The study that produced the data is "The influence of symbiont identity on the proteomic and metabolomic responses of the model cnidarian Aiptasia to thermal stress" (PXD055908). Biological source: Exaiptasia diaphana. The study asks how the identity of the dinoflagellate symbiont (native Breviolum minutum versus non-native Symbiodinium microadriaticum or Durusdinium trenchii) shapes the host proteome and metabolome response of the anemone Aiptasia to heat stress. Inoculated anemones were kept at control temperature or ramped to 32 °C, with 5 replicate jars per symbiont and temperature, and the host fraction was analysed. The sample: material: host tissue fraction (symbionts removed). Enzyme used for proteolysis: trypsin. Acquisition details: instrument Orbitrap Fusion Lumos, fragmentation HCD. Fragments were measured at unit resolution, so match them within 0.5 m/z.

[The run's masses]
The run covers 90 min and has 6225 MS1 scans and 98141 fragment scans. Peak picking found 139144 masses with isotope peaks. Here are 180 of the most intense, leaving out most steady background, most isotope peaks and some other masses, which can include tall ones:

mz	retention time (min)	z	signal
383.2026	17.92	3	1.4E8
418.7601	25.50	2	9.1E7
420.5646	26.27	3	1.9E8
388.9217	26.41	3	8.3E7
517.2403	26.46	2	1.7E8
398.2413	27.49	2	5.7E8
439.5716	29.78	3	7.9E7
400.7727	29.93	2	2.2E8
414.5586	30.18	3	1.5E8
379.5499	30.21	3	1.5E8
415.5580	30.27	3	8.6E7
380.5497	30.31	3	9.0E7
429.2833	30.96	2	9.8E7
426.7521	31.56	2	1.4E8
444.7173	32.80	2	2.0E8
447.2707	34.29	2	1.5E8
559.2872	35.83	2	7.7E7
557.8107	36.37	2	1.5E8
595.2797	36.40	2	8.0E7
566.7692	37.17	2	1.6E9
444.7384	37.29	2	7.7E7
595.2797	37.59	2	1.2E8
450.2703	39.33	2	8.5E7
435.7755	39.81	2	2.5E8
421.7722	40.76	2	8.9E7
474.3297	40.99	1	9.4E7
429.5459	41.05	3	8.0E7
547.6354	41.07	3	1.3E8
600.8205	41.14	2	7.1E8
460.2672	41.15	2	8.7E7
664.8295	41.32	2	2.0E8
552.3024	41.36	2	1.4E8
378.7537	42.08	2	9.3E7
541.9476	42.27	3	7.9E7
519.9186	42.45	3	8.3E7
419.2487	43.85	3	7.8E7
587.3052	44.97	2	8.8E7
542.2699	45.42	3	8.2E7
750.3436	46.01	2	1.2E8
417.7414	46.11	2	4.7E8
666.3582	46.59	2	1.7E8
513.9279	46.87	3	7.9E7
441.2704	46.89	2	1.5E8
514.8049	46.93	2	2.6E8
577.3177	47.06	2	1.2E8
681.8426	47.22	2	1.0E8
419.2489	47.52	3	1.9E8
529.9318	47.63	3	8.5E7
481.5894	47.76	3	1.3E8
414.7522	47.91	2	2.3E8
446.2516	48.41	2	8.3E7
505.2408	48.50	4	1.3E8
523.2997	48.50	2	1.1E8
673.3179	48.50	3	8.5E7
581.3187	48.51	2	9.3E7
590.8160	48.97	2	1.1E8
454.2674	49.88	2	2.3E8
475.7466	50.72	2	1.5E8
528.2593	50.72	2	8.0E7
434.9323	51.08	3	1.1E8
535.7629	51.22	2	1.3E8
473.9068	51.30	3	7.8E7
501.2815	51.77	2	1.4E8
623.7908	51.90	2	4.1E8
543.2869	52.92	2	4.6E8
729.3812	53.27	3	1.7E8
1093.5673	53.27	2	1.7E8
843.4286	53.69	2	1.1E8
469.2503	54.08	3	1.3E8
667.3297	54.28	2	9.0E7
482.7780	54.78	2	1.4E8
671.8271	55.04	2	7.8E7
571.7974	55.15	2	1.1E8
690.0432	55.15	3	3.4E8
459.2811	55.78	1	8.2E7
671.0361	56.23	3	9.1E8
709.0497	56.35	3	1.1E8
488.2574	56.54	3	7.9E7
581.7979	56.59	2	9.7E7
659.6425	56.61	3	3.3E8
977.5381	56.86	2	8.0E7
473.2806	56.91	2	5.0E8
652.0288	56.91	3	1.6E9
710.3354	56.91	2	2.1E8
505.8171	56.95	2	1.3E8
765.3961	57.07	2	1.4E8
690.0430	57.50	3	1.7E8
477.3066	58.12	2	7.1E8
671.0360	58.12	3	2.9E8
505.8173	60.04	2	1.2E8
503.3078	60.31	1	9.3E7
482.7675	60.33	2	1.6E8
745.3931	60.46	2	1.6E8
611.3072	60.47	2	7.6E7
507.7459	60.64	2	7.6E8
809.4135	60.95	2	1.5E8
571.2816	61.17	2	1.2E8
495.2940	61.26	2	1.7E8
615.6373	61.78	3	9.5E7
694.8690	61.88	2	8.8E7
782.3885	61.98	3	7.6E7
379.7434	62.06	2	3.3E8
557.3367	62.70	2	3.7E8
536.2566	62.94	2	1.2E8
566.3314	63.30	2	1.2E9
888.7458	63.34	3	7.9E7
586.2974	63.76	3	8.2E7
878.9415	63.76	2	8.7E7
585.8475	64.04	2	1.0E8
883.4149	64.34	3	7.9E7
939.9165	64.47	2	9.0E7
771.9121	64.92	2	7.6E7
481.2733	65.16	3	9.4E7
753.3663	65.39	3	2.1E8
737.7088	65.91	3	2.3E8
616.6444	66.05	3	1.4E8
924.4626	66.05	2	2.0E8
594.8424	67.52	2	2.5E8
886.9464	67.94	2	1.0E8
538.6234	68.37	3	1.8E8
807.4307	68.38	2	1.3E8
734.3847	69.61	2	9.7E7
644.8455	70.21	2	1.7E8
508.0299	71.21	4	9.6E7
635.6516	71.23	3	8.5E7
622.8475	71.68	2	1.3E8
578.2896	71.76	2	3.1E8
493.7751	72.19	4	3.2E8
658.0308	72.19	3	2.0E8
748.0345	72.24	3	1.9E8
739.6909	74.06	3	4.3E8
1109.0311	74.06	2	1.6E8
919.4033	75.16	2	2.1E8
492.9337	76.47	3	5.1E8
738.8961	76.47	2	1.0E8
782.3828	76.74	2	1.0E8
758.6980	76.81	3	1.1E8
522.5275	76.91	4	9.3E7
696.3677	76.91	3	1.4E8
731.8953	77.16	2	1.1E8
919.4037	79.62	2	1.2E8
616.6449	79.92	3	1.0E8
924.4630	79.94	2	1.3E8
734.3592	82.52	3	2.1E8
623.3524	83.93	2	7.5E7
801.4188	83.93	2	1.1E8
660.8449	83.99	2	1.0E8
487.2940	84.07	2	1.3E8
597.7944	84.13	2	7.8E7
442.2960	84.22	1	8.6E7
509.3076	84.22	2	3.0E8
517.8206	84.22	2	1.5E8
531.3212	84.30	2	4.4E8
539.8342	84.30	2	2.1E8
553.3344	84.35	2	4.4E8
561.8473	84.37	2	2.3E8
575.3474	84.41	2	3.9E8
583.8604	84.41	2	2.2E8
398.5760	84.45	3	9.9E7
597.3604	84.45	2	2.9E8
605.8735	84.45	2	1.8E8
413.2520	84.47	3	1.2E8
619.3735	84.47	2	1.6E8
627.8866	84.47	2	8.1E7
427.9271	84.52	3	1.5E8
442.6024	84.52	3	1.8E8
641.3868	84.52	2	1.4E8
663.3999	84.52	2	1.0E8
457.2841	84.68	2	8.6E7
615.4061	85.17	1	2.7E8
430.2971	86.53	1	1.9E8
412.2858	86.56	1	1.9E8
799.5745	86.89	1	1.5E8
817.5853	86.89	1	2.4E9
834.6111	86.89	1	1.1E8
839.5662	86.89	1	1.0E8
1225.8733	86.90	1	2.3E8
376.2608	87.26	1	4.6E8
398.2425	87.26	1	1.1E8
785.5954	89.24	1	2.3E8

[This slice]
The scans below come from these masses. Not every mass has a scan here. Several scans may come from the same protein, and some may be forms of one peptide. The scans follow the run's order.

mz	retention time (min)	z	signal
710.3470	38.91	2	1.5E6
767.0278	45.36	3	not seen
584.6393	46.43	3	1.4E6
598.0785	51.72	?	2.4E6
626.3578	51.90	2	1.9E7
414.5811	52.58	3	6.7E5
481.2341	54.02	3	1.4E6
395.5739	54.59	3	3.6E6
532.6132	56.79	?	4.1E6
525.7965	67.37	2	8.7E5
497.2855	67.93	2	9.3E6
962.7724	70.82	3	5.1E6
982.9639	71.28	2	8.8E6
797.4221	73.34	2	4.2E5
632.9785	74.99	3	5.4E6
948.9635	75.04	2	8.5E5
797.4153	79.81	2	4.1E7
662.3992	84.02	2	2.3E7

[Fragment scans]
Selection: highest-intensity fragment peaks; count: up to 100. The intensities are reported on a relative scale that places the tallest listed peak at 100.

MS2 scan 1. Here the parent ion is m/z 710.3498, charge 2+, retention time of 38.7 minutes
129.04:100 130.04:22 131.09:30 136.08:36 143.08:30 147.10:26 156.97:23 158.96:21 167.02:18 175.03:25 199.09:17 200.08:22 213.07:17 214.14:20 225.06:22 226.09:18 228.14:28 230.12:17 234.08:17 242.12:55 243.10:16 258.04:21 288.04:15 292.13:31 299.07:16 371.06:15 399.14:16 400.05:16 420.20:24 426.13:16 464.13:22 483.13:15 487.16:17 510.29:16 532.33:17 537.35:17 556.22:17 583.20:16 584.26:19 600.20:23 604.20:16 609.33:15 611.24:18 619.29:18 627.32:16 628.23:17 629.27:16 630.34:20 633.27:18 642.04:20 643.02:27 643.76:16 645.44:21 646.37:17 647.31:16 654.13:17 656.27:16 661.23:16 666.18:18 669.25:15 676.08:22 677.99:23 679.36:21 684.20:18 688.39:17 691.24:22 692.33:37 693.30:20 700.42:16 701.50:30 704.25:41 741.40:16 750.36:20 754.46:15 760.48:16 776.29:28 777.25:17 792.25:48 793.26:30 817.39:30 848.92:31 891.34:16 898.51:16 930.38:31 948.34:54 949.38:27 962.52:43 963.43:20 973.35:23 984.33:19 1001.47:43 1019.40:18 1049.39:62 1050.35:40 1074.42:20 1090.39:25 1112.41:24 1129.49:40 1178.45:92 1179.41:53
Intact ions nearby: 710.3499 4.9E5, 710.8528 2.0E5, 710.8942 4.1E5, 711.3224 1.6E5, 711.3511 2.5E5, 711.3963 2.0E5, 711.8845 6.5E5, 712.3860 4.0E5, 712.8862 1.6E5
Peaks accounted for: 175.03 -> y1 +R | 464.13 -> y3 +C[Carbamidomethyl]E | 691.24 -> y5 +NI | 792.25 -> y6 +T | 891.34 -> y7 +V | 948.34 -> y8 +G | 1049.39 -> y9 +T | 1178.45 -> y10 +E | 242.12 -> b2 +LQ | 371.06 -> b3 +E | 628.23 -> b6 +TGV | 156.97 -> y1-H2O | 225.06 -> b2-NH3 | 611.24 -> b6-NH3 | 214.14 -> a2 | 701.50 -> parent-H2O++ | 793.26 -> y6 isotope | 949.38 -> y8 isotope | 1050.35 -> y9 isotope | 1179.41 -> y10 isotope
Likeliest peptide: LQETGVTNIC[Carbamidomethyl]ER
Conf.: 99%
Source protein: Histone deacetylase (A0A913YBR8)

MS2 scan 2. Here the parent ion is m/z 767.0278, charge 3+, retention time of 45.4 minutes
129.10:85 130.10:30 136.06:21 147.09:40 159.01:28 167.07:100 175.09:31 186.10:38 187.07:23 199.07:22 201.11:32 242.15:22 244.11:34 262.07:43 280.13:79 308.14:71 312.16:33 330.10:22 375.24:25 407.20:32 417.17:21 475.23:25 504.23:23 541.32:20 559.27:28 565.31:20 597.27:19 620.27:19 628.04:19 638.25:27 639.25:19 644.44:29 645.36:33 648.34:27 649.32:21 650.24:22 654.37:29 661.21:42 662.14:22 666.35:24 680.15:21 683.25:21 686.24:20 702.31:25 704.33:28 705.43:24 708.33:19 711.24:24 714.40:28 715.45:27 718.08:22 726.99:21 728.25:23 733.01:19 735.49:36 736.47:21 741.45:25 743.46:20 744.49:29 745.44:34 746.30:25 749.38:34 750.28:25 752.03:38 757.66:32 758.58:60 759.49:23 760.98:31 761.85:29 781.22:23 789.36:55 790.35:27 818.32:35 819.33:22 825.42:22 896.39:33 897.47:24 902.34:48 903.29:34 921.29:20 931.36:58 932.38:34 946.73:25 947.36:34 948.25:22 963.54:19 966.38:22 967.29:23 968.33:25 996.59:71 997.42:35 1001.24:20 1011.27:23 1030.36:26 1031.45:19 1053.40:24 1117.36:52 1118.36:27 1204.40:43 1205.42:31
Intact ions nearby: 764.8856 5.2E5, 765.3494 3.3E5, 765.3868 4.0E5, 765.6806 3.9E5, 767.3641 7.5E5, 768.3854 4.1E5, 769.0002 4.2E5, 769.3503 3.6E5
Peaks accounted for: 147.09 -> y1 +K | 262.07 -> y2 +D | 375.24 -> y3 +I | 504.23 -> y4 +E | 704.33 -> y6 +AE | 818.32 -> y7 +N | 931.36 -> y8 +L | 559.27 -> y10++ +GK | 947.36 -> y18++ | 996.59 -> y19++ +V | 1053.40 -> y20++ +L | 308.14 -> b2 +H[Carbamidomethyl]L | 407.20 -> b3 +V | 666.35 -> b6 +TSA | 741.45 -> b14++ | 129.10 -> y1-H2O | 686.24 -> y6-H2O | 167.07 -> a1 | 280.13 -> a2 | 702.31 -> y13++ or y20+++ | 896.39 -> b8 or y17++ | 760.98 -> parent-H2O+++ | 819.33 -> y7 isotope | 932.38 -> y8 isotope
Likeliest peptide: H[Carbamidomethyl]LVTSADDDGDGKLNAEEIDK
Conf.: 70%
Lower-ranked matches: [Carbamidomethyl]-HLVTSADDDGDGKLNAEEIDK, 15%
The doubt is over which residue is modified.
Source protein: Reticulocalbin-3 (A0A913Y6S9)

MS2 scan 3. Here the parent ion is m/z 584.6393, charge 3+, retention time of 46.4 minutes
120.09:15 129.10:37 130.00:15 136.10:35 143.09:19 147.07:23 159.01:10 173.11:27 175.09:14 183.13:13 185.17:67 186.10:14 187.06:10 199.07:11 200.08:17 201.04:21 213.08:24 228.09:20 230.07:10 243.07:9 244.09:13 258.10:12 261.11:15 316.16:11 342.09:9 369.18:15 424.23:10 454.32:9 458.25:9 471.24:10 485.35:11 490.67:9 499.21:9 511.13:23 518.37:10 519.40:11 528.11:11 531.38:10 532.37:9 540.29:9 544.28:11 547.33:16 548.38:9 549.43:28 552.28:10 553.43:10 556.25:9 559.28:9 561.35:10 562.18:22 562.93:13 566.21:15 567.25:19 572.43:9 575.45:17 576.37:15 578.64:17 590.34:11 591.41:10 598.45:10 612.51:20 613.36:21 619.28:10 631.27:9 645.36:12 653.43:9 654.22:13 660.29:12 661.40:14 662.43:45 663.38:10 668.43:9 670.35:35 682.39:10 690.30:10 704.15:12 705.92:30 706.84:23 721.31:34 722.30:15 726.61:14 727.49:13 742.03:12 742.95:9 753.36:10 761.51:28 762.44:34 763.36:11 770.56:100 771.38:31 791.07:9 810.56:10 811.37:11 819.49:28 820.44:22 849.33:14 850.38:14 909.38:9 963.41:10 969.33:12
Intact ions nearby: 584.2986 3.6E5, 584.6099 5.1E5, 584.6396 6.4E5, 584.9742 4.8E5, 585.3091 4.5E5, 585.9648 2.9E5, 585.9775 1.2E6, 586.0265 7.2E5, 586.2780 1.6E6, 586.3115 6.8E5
Peaks accounted for: 147.07 -> y1 +K | 261.11 -> y3 +GG | 424.23 -> y4 +Y | 511.13 -> y5 +S | 721.31 -> y7 +PL | 849.33 -> y8 +K | 963.41 -> y9 +N | 562.18 -> y10++ +C[Carbamidomethyl] | 670.35 -> y12++ +DT | 770.56 -> y14++ +SL | 213.08 -> b2 +IV | 528.11 -> b5 +SLD | 129.10 -> y1-H2O | 185.17 -> a2 | 136.10 -> imm(Y) | 722.30 -> y7 isotope
Likeliest peptide: IVSLDTC[Carbamidomethyl]NKPLSYGGK
Conf.: 99%
Source protein: Peptidase S1 domain-containing protein (A0A913XZ29)

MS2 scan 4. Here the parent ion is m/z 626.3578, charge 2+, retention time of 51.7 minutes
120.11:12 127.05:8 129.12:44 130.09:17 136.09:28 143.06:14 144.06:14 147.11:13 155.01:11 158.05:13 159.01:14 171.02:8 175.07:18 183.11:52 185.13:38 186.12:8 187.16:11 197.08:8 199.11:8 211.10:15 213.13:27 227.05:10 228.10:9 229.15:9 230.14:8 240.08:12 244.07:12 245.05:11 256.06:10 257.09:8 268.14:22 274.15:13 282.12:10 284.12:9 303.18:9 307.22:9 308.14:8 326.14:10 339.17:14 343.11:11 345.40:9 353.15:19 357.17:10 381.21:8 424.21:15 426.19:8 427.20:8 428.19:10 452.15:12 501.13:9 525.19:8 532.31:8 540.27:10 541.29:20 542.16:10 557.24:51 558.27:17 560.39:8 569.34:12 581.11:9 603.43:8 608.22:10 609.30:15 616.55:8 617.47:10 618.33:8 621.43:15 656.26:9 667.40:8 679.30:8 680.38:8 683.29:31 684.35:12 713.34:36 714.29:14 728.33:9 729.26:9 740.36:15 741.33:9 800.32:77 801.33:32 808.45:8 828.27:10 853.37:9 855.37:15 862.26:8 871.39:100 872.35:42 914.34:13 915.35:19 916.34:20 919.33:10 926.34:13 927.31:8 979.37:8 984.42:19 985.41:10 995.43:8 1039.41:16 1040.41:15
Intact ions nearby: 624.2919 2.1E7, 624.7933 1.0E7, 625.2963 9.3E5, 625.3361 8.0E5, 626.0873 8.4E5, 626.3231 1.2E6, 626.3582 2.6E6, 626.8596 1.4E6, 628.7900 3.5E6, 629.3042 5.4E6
Peaks accounted for: 175.07 -> y1 +R | 274.15 -> y2 +V | 557.24 -> y5 +PGE | 656.26 -> y6 +V | 713.34 -> y7 +G | 357.17 -> y7++ | 800.32 -> y8 +S | 871.39 -> y9 +A | 984.42 -> y10 +I | 541.29 -> y11++ +P | 171.02 -> b2 +LG | 268.14 -> b3 +P | 381.21 -> b4 +I | 452.15 -> b5 +A | 158.05 -> y1-NH3 | 540.27 -> y5-NH3 | 853.37 -> y9-H2O | 143.06 -> a2 | 240.08 -> a3 | 424.21 -> a5 | 617.47 -> parent-H2O++ | 558.27 -> y5 isotope | 714.29 -> y7 isotope | 801.33 -> y8 isotope | 872.35 -> y9 isotope | 985.41 -> y10 isotope
Likeliest peptide: LGPIASGVPGEVR
Conf.: 99%
Source protein: Gamma-glutamyltranspeptidase 1-like (A0A913YRC8)

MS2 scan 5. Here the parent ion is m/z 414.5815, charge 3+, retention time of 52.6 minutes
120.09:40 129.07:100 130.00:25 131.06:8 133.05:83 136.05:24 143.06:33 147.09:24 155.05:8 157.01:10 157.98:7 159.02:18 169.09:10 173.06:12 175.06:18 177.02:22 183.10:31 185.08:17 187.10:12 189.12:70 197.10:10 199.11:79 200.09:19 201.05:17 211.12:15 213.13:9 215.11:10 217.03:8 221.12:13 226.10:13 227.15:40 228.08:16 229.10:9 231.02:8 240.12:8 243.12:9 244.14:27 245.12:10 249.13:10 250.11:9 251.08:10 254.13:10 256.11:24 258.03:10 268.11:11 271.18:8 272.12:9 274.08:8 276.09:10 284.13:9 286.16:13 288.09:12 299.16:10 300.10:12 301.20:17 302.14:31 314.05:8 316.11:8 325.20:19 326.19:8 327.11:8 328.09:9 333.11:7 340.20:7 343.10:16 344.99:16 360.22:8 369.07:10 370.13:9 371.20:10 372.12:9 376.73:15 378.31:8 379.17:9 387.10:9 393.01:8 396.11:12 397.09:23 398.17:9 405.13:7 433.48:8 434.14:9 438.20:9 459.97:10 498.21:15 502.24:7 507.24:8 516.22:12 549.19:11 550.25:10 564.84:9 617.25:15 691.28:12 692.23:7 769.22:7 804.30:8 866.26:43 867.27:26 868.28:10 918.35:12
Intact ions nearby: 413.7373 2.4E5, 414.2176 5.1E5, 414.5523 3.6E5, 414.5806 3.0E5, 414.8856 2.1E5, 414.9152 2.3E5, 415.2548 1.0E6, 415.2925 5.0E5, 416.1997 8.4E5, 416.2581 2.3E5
Peaks accounted for: 147.09 -> y1 +K | 244.14 -> y2 +P | 691.28 -> y5 +D[Carbamidomethyl]FK | 804.30 -> y6 +I | 459.97 -> y7++ +N | 516.22 -> y8++ +L | 564.84 -> y9++ +P | 211.12 -> b2 +IP | 438.20 -> b4 +LN | 129.07 -> y1-H2O | 227.15 -> y2-NH3 | 502.24 -> y4-NH3 | 183.10 -> a2 | 120.09 -> imm(F)
Likeliest peptide: IPLNID[Carbamidomethyl]FKPK
Conf.: 35%
Source protein: Nuclear migration protein nudC (A0A913XGV6), if the peptide is right

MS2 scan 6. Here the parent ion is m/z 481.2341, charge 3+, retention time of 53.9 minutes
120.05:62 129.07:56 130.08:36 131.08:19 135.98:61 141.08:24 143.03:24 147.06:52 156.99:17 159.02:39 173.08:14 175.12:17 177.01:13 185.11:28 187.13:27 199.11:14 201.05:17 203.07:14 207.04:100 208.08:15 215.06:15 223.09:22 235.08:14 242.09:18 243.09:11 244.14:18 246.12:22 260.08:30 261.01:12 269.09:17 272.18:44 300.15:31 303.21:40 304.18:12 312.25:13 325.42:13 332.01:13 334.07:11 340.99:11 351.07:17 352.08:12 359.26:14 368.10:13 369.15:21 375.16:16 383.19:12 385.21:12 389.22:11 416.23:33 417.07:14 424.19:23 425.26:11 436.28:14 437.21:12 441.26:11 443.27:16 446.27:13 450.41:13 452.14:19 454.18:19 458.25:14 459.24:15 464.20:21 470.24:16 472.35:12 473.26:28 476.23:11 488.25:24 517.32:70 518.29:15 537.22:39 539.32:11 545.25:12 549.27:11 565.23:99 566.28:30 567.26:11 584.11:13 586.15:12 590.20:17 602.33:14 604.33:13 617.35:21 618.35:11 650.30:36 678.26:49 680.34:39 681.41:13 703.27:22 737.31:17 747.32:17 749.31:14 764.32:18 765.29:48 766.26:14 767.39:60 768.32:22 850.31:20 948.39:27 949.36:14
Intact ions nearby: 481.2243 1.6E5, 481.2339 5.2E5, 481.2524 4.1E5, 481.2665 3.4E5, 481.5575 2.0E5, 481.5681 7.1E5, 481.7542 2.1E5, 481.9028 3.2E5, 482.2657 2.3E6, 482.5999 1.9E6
Peaks accounted for: none
Likeliest peptide: no peptide assigned

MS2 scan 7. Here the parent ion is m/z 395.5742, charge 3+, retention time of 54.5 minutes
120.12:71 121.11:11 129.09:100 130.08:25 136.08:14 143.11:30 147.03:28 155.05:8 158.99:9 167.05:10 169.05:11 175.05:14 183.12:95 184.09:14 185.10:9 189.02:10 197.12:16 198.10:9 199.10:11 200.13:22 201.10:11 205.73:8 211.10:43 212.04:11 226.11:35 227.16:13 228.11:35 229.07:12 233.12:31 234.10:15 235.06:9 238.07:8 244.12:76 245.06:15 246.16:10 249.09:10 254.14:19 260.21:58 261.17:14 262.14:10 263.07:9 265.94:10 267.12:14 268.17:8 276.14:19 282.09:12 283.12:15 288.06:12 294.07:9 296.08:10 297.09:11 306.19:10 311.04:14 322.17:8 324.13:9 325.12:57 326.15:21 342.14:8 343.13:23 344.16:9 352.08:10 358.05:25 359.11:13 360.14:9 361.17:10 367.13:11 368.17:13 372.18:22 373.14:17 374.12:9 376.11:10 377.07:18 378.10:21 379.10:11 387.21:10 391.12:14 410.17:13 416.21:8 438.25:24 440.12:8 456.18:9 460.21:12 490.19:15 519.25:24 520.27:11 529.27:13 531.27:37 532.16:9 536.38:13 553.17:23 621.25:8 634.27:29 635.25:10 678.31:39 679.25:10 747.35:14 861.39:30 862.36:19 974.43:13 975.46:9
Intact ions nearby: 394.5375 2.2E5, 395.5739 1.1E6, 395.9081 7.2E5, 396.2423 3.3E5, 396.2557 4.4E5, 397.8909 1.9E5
Peaks accounted for: 147.03 -> y1 +K | 244.12 -> y2 +P | 372.18 -> y3 +K | 519.25 -> y4 +F | 260.21 -> y4++ | 634.27 -> y5 +D | 747.35 -> y6 +I | 861.39 -> y7 +N | 974.43 -> y8 +L | 536.38 -> y9++ +P | 211.10 -> b2 +IP | 324.13 -> b3 +L | 438.25 -> b4 +N | 276.14 -> b5++ +I | 129.09 -> y1-H2O | 226.11 -> y2-H2O | 306.19 -> b3-H2O | 183.12 -> a2 | 120.12 -> imm(F) | 520.27 -> y4 isotope | 635.25 -> y5 isotope | 862.36 -> y7 isotope | 975.46 -> y8 isotope
Likeliest peptide: IPLNIDFKPK
Conf.: 99%
Source protein: Nuclear migration protein nudC (A0A913XGV6)

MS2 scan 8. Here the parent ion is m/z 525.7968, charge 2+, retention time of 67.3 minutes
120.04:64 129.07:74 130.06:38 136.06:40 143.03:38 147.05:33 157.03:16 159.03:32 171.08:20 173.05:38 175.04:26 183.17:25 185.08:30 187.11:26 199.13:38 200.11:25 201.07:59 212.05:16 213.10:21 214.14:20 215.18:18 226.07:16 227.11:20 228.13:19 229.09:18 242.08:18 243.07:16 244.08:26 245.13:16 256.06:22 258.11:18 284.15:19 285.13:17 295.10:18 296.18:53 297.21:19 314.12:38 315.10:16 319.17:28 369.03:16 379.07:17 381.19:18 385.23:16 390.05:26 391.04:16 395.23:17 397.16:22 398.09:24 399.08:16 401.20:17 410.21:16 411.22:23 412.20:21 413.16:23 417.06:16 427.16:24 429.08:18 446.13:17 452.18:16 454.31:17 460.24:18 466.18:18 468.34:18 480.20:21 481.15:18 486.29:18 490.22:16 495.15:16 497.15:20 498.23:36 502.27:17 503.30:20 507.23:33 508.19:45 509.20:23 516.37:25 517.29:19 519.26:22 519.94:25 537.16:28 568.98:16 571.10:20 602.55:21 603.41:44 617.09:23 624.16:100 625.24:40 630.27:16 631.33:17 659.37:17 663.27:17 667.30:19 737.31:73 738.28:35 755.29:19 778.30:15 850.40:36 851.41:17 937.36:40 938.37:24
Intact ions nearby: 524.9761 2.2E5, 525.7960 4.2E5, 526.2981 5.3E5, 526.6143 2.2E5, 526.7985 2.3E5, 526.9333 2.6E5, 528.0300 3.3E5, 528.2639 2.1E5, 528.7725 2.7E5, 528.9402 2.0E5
Peaks accounted for: 147.05 -> y1 +K | 319.17 -> y2 +D[Carbamidomethyl] | 390.05 -> y3 +A | 537.16 -> y4 +F | 624.16 -> y5 +S | 737.31 -> y6 +L | 850.40 -> y7 +I | 937.36 -> y8 +S | 201.07 -> b2 +LS | 314.12 -> b3 +I | 427.16 -> b4 +L | 129.07 -> y1-H2O | 296.18 -> b3-H2O | 173.05 -> a2 | 120.04 -> imm(F) | 625.24 -> y5 isotope | 738.28 -> y6 isotope | 851.41 -> y7 isotope | 938.37 -> y8 isotope
Likeliest peptide: LSILSFAD[Carbamidomethyl]K
Conf.: 85%
Source protein: VWFA domain-containing protein (A0A913X0W5)

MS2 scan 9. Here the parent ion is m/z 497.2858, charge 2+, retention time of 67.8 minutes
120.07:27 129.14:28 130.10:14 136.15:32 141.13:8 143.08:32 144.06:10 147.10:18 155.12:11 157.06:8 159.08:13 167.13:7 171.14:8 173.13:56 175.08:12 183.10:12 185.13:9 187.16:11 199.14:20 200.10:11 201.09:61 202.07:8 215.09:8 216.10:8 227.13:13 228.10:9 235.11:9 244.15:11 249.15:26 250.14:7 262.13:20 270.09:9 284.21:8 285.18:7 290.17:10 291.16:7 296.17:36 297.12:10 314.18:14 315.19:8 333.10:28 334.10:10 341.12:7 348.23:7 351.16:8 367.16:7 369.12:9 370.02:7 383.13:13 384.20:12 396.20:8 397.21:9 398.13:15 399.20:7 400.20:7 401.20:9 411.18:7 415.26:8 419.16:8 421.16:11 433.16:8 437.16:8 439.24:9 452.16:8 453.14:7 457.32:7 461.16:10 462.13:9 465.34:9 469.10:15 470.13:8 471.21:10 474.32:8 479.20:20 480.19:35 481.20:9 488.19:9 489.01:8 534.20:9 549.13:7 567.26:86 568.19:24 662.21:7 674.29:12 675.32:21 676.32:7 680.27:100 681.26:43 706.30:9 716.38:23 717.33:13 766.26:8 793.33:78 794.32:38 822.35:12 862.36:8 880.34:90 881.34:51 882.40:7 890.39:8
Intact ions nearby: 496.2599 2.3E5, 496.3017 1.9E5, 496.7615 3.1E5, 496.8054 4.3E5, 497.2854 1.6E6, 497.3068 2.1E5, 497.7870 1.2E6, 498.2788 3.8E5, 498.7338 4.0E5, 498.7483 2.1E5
Relative to scan 8, the neutral mass is about 57.02 Da lighter. Recurring here: scan 8's b2, b3 and y1. Moved by the same mass: that scan's y2 to 262.13, y3 to 333.10, y4 to 480.19, y5 to 567.26, y6 to 680.27.
Peaks accounted for: 147.10 -> y1 +K | 262.13 -> y2 +D | 333.10 -> y3 +A | 480.19 -> y4 +F | 567.26 -> y5 +S | 284.21 -> y5++ | 680.27 -> y6 +L | 793.33 -> y7 +I | 397.21 -> y7++ | 880.34 -> y8 +S | 201.09 -> b2 +LS | 314.18 -> b3 +I | 549.13 -> y5-H2O | 662.21 -> y6-H2O | 183.10 -> b2-H2O | 296.17 -> b3-H2O | 173.13 -> a2 | 488.19 -> parent-H2O++ | 120.07 -> imm(F) | 481.20 -> y4 isotope | 568.19 -> y5 isotope | 681.26 -> y6 isotope | 794.32 -> y7 isotope | 881.34 -> y8 isotope
Likeliest peptide: LSILSFADK
Conf.: 99%
Source protein: VWFA domain-containing protein (A0A913X0W5)

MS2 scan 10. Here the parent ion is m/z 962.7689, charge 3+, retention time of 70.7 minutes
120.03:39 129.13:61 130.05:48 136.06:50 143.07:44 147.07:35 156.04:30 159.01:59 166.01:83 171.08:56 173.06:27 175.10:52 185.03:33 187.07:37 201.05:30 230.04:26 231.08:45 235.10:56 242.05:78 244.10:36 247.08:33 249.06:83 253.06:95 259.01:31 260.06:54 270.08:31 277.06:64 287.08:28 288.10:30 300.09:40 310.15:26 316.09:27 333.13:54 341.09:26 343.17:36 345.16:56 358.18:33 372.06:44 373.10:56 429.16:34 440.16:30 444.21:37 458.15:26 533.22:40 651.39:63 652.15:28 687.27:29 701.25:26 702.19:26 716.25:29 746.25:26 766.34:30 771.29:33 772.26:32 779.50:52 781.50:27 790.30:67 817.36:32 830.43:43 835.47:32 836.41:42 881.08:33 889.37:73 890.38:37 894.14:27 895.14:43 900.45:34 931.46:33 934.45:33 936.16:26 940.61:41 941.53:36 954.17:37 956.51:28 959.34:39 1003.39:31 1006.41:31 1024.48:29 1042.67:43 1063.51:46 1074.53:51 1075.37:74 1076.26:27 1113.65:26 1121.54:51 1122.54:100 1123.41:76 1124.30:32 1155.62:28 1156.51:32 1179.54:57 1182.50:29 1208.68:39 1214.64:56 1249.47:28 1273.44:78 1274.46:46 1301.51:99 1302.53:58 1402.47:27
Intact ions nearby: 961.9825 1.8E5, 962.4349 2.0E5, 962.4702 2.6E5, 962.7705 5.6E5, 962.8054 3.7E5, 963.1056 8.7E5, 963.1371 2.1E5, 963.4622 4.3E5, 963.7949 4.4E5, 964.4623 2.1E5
Peaks accounted for: 175.10 -> y1 +R | 533.22 -> y4 +ETK | 790.30 -> y6 +QE | 889.37 -> y7 +V | 1075.37 -> y8 +W | 1301.51 -> y10 +PE | 1402.47 -> y11 +T | 766.34 -> y12++ +E | 830.43 -> y14++ +GA | 895.14 -> y15++ +E | 959.34 -> y16++ +E | 1074.53 -> y18++ +TE | 1156.51 -> y19++ +Y | 1249.47 -> y21++ +GE | 277.06 -> b2 +EF | 249.06 -> a2 | 120.03 -> imm(F) | 136.06 -> imm(Y) | 159.01 -> imm(W) | 890.38 -> y7 isotope | 1076.26 -> y8 isotope | 1302.53 -> y10 isotope
Likeliest peptide: EFLGEYTEEEGAETPEWVQEETKR
Conf.: 99%
Source protein: Reticulocalbin-3 (A0A913Y6S9)

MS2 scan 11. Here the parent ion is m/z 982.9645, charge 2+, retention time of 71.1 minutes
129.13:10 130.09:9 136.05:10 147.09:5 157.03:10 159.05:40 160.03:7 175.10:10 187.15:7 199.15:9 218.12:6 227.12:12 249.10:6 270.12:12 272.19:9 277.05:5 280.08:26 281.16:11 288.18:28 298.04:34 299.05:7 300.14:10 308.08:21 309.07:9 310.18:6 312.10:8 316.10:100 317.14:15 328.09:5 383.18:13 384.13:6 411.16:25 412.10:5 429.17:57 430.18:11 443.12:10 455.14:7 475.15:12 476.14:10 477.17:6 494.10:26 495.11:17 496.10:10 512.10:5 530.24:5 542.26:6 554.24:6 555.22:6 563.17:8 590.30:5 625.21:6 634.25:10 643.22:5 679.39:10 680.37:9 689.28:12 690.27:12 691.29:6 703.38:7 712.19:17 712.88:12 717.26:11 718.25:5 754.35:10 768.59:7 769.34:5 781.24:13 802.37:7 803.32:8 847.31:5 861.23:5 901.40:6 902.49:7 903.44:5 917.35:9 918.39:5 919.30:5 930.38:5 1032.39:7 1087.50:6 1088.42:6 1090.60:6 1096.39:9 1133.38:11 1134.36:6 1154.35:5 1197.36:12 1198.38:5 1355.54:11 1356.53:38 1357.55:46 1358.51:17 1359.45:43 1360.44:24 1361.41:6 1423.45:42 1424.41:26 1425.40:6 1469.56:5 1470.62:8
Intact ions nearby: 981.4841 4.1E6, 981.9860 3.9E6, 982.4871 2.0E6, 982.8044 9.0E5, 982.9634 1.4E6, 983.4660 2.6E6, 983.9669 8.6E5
Peaks accounted for: 147.09 -> y1 +K | 218.12 -> y2 +A | 476.14 -> y4 +EE | 563.17 -> y5 +S | 634.25 -> y6 +A | 781.24 -> y7 +M[Oxidation] | 1096.39 -> y10 +DSI | 1197.36 -> y11 +T | 1423.45 -> y13 +PE | 712.19 -> y13++ | 316.10 -> b2 +EW | 429.17 -> b3 +I | 542.26 -> b4 +L | 298.04 -> b2-H2O | 411.16 -> b3-H2O | 288.18 -> a2 | 159.05 -> imm(W) | 430.18 -> b3 isotope | 1198.38 -> y11 isotope | 1424.41 -> y13 isotope
Likeliest peptide: EWILPETDSIM[Oxidation]ASEEAK
Conf.: 99%
Source protein: Reticulocalbin-3 (A0A913Y6S9)

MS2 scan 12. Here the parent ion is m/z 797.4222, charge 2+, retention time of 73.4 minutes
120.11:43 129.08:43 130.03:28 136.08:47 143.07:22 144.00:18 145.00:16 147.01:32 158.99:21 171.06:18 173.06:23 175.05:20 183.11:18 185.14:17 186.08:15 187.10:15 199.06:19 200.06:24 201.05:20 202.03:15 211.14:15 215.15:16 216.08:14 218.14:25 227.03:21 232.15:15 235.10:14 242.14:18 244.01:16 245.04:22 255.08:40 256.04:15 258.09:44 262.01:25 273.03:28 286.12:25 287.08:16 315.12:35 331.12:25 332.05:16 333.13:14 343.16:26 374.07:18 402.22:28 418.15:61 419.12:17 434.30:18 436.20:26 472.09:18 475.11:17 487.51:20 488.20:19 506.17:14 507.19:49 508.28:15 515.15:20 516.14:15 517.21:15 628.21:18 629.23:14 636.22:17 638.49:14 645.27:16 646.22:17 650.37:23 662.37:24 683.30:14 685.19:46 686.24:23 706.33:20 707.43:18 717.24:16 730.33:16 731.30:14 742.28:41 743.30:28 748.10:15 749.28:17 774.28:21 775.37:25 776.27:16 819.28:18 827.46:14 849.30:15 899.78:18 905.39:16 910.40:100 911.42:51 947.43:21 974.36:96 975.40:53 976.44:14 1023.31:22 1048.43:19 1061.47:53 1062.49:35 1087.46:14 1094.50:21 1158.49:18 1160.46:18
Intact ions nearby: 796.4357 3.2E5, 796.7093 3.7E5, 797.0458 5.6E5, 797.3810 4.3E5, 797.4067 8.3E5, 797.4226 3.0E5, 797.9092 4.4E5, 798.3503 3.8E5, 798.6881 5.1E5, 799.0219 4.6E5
Peaks accounted for: 147.01 -> y1 +K | 218.14 -> y2 +A | 331.12 -> y3 +I | 402.22 -> y4 +A | 662.37 -> y6 +FL | 775.37 -> y7 +I | 947.43 -> y8 +D[Carbamidomethyl] | 1061.47 -> y9 +N | 1160.46 -> y10 +V | 173.06 -> b2 +TA | 819.28 -> b7 | 129.08 -> y1-H2O | 200.06 -> y2-H2O | 645.27 -> y6-NH3 | 515.15 -> b5-H2O or y5 | 120.11 -> imm(F) | 776.27 -> y7 isotope | 1062.49 -> y9 isotope
Likeliest peptide: TAM[Oxidation]NVND[Carbamidomethyl]IFLAIAK
Conf.: 90%
Source protein: small monomeric GTPase (Q5UG12)

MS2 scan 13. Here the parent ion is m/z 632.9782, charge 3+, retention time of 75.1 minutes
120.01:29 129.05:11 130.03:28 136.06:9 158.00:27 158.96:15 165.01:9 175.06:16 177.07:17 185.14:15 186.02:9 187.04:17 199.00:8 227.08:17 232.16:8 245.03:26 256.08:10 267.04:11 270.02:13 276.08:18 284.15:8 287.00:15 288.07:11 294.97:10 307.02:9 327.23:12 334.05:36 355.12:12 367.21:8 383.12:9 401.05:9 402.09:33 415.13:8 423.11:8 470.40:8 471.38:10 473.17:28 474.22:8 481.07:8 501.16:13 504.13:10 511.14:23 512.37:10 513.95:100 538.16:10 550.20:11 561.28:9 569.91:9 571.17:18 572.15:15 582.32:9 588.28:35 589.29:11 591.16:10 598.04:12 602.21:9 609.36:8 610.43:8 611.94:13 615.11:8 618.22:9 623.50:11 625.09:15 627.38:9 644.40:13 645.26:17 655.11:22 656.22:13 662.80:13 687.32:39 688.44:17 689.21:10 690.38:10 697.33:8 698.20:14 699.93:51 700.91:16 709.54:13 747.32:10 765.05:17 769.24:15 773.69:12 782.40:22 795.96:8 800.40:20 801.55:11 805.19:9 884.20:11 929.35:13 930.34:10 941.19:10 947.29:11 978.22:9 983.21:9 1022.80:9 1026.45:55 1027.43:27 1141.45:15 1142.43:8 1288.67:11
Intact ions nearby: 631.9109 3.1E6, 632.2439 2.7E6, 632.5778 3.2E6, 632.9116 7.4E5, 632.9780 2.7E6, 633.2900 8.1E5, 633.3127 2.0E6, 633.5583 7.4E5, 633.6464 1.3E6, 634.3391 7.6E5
Peaks accounted for: 175.06 -> y1 +R | 473.17 -> y4 +GLK | 588.28 -> y5 +D | 687.32 -> y6 +V | 800.40 -> y7 +I | 1026.45 -> y9 +PE | 513.95 -> y9++ | 1141.45 -> y10 +D | 1288.67 -> y11 +F | 645.26 -> y11++ | 187.04 -> b2 +DA | 334.05 -> b3 +M[Oxidation] | 481.07 -> b4 +F | 158.00 -> y1-NH3 | 699.93 -> y12-H2O++ | 591.16 -> b5-H2O | 782.40 -> y13++ or y7-H2O | 120.01 -> imm(F) | 474.22 -> y4 isotope | 589.29 -> y5 isotope | 688.44 -> y6 isotope | 801.55 -> y7 isotope | 1027.43 -> y9 isotope | 1142.43 -> y10 isotope
Likeliest peptide: DAM[Oxidation]FQFDPEIVDGLKR
Conf.: 99%
Source protein: Gamma-glutamyltranspeptidase 1-like (A0A913YRC8)

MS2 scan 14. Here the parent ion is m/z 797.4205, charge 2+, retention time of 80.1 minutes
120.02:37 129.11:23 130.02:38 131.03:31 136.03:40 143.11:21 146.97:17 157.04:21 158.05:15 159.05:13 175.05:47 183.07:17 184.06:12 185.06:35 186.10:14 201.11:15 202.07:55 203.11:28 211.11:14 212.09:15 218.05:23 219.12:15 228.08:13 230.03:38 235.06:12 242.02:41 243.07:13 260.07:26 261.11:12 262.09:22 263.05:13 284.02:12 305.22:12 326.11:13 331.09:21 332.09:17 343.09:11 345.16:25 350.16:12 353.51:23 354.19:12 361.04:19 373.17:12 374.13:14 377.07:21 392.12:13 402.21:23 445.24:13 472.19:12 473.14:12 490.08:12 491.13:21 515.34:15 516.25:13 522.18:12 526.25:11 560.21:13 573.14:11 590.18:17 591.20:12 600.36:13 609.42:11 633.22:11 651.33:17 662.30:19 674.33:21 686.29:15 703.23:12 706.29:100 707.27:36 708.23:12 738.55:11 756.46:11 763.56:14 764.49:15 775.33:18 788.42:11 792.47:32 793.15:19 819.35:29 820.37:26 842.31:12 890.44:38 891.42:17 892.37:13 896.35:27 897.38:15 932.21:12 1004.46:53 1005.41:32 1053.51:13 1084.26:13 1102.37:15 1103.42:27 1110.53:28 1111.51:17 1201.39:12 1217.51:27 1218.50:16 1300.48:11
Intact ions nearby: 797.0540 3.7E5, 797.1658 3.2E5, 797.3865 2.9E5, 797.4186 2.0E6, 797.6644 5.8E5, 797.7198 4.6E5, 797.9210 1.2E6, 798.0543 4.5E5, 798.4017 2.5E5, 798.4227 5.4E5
The same precursor as scan 12, but 7 min later. A modification may sit on another residue here, which would move the fragments between the two sites. Recurring here: scan 12's y1, y2, y3, y4, y6 and y7.
Peaks accounted for: 146.97 -> y1 +K | 218.05 -> y2 +A | 331.09 -> y3 +I | 402.21 -> y4 +A | 515.34 -> y5 +L | 662.30 -> y6 +F | 775.33 -> y7 +I | 890.44 -> y8 +D | 1004.46 -> y9 +N | 1103.42 -> y10 +V | 1217.51 -> y11 +N | 609.42 -> y11++ | 230.03 -> b2 +[Carbamidomethyl]-TA | 377.07 -> b3 +M[Oxidation] | 491.13 -> b4 +N | 590.18 -> b5 +V | 130.02 -> y1-NH3 | 212.09 -> b2-H2O | 573.14 -> b5-NH3 | 686.29 -> b6-H2O | 202.07 -> a2 | 788.42 -> parent-H2O++ | 120.02 -> imm(F) | 891.42 -> y8 isotope | 1005.41 -> y9 isotope | 1218.50 -> y11 isotope
Likeliest peptide: [Carbamidomethyl]-TAM[Oxidation]NVNDIFLAIAK
Conf.: 90%
Source protein: small monomeric GTPase (Q5UG12)

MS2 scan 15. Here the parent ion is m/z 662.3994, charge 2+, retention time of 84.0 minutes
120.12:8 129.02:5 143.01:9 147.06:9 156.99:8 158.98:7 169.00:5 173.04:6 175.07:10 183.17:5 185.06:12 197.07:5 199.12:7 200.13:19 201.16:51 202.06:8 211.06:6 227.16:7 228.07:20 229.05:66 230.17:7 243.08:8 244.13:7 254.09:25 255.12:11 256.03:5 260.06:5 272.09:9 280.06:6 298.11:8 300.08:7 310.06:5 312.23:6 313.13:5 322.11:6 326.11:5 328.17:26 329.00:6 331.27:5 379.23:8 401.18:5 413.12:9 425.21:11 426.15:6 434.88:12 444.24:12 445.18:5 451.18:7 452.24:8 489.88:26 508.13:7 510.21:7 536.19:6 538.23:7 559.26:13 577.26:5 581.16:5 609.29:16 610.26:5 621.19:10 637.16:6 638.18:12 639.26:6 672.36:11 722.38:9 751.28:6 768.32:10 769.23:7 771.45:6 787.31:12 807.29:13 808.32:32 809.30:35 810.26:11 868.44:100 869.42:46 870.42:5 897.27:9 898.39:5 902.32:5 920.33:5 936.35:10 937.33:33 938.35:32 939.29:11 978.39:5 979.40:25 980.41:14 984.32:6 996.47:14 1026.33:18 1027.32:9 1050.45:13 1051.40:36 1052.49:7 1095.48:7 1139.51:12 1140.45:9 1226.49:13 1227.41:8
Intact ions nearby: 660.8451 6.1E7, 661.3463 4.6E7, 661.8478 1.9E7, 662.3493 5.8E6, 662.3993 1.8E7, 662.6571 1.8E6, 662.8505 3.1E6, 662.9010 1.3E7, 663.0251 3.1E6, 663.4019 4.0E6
Peaks accounted for: 147.06 -> y1 +K | 260.06 -> y2 +L | 331.27 -> y3 +A | 444.24 -> y4 +L | 559.26 -> y5 +D | 672.36 -> y6 +I | 771.45 -> y7 +V | 868.44 -> y8 +P | 434.88 -> y8++ | 996.47 -> y9 +Q | 229.05 -> b2 +DL | 328.17 -> b3 +V | 129.02 -> y1-H2O | 243.08 -> y2-NH3 | 489.88 -> y9-H2O++ | 211.06 -> b2-H2O | 310.06 -> b3-H2O | 536.19 -> b5-NH3 | 201.16 -> a2 | 300.08 -> a3 | 445.18 -> y4 isotope | 869.42 -> y8 isotope
Likeliest peptide: DLVQPVIDLALK
Conf.: 99%
Source protein: Gamma-glutamyltranspeptidase 1-like (A0A913YRC8)

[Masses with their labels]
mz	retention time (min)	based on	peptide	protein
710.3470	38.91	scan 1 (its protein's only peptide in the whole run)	LQETGVTNIC[Carbamidomethyl]ER	Histone deacetylase (A0A913YBR8) (rests on one peptide)
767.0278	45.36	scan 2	H[Carbamidomethyl]LVTSADDDGDGKLNAEEIDK (site uncertain)	Reticulocalbin-3 (A0A913Y6S9)
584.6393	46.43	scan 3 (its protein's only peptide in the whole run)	IVSLDTC[Carbamidomethyl]NKPLSYGGK	Peptidase S1 domain-containing protein (A0A913XZ29) (rests on one peptide)
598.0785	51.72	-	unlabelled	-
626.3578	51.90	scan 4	LGPIASGVPGEVR	Gamma-glutamyltranspeptidase 1-like (A0A913YRC8)
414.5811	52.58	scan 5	IPLNID[Carbamidomethyl]FKPK (only a guess)	Nuclear migration protein nudC (A0A913XGV6), if the peptide is right
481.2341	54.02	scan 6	unlabelled	-
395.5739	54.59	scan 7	IPLNIDFKPK	Nuclear migration protein nudC (A0A913XGV6)
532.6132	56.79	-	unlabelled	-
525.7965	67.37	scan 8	LSILSFAD[Carbamidomethyl]K	VWFA domain-containing protein (A0A913X0W5)
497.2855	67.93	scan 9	LSILSFADK	VWFA domain-containing protein (A0A913X0W5)
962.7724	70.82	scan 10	EFLGEYTEEEGAETPEWVQEETKR	Reticulocalbin-3 (A0A913Y6S9)
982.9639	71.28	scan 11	EWILPETDSIM[Oxidation]ASEEAK	Reticulocalbin-3 (A0A913Y6S9)
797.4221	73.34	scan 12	TAM[Oxidation]NVND[Carbamidomethyl]IFLAIAK	small monomeric GTPase (Q5UG12)
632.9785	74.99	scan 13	DAM[Oxidation]FQFDPEIVDGLKR	Gamma-glutamyltranspeptidase 1-like (A0A913YRC8)
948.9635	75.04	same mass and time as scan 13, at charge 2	DAM[Oxidation]FQFDPEIVDGLKR	Gamma-glutamyltranspeptidase 1-like (A0A913YRC8)
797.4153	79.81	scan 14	[Carbamidomethyl]-TAM[Oxidation]NVNDIFLAIAK	small monomeric GTPase (Q5UG12)
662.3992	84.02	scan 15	DLVQPVIDLALK	Gamma-glutamyltranspeptidase 1-like (A0A913YRC8)

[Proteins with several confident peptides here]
- Scans 2, 10 and 11: 3 peptides of Reticulocalbin-3 (A0A913Y6S9). These scans cover residues 205-228 and 248-285 of its 308 residues.
- Scans 4, 13 and 15: 3 peptides of Gamma-glutamyltranspeptidase 1-like (A0A913YRC8). These scans cover residues 148-160, 176-187 and 656-671 of its 711 residues.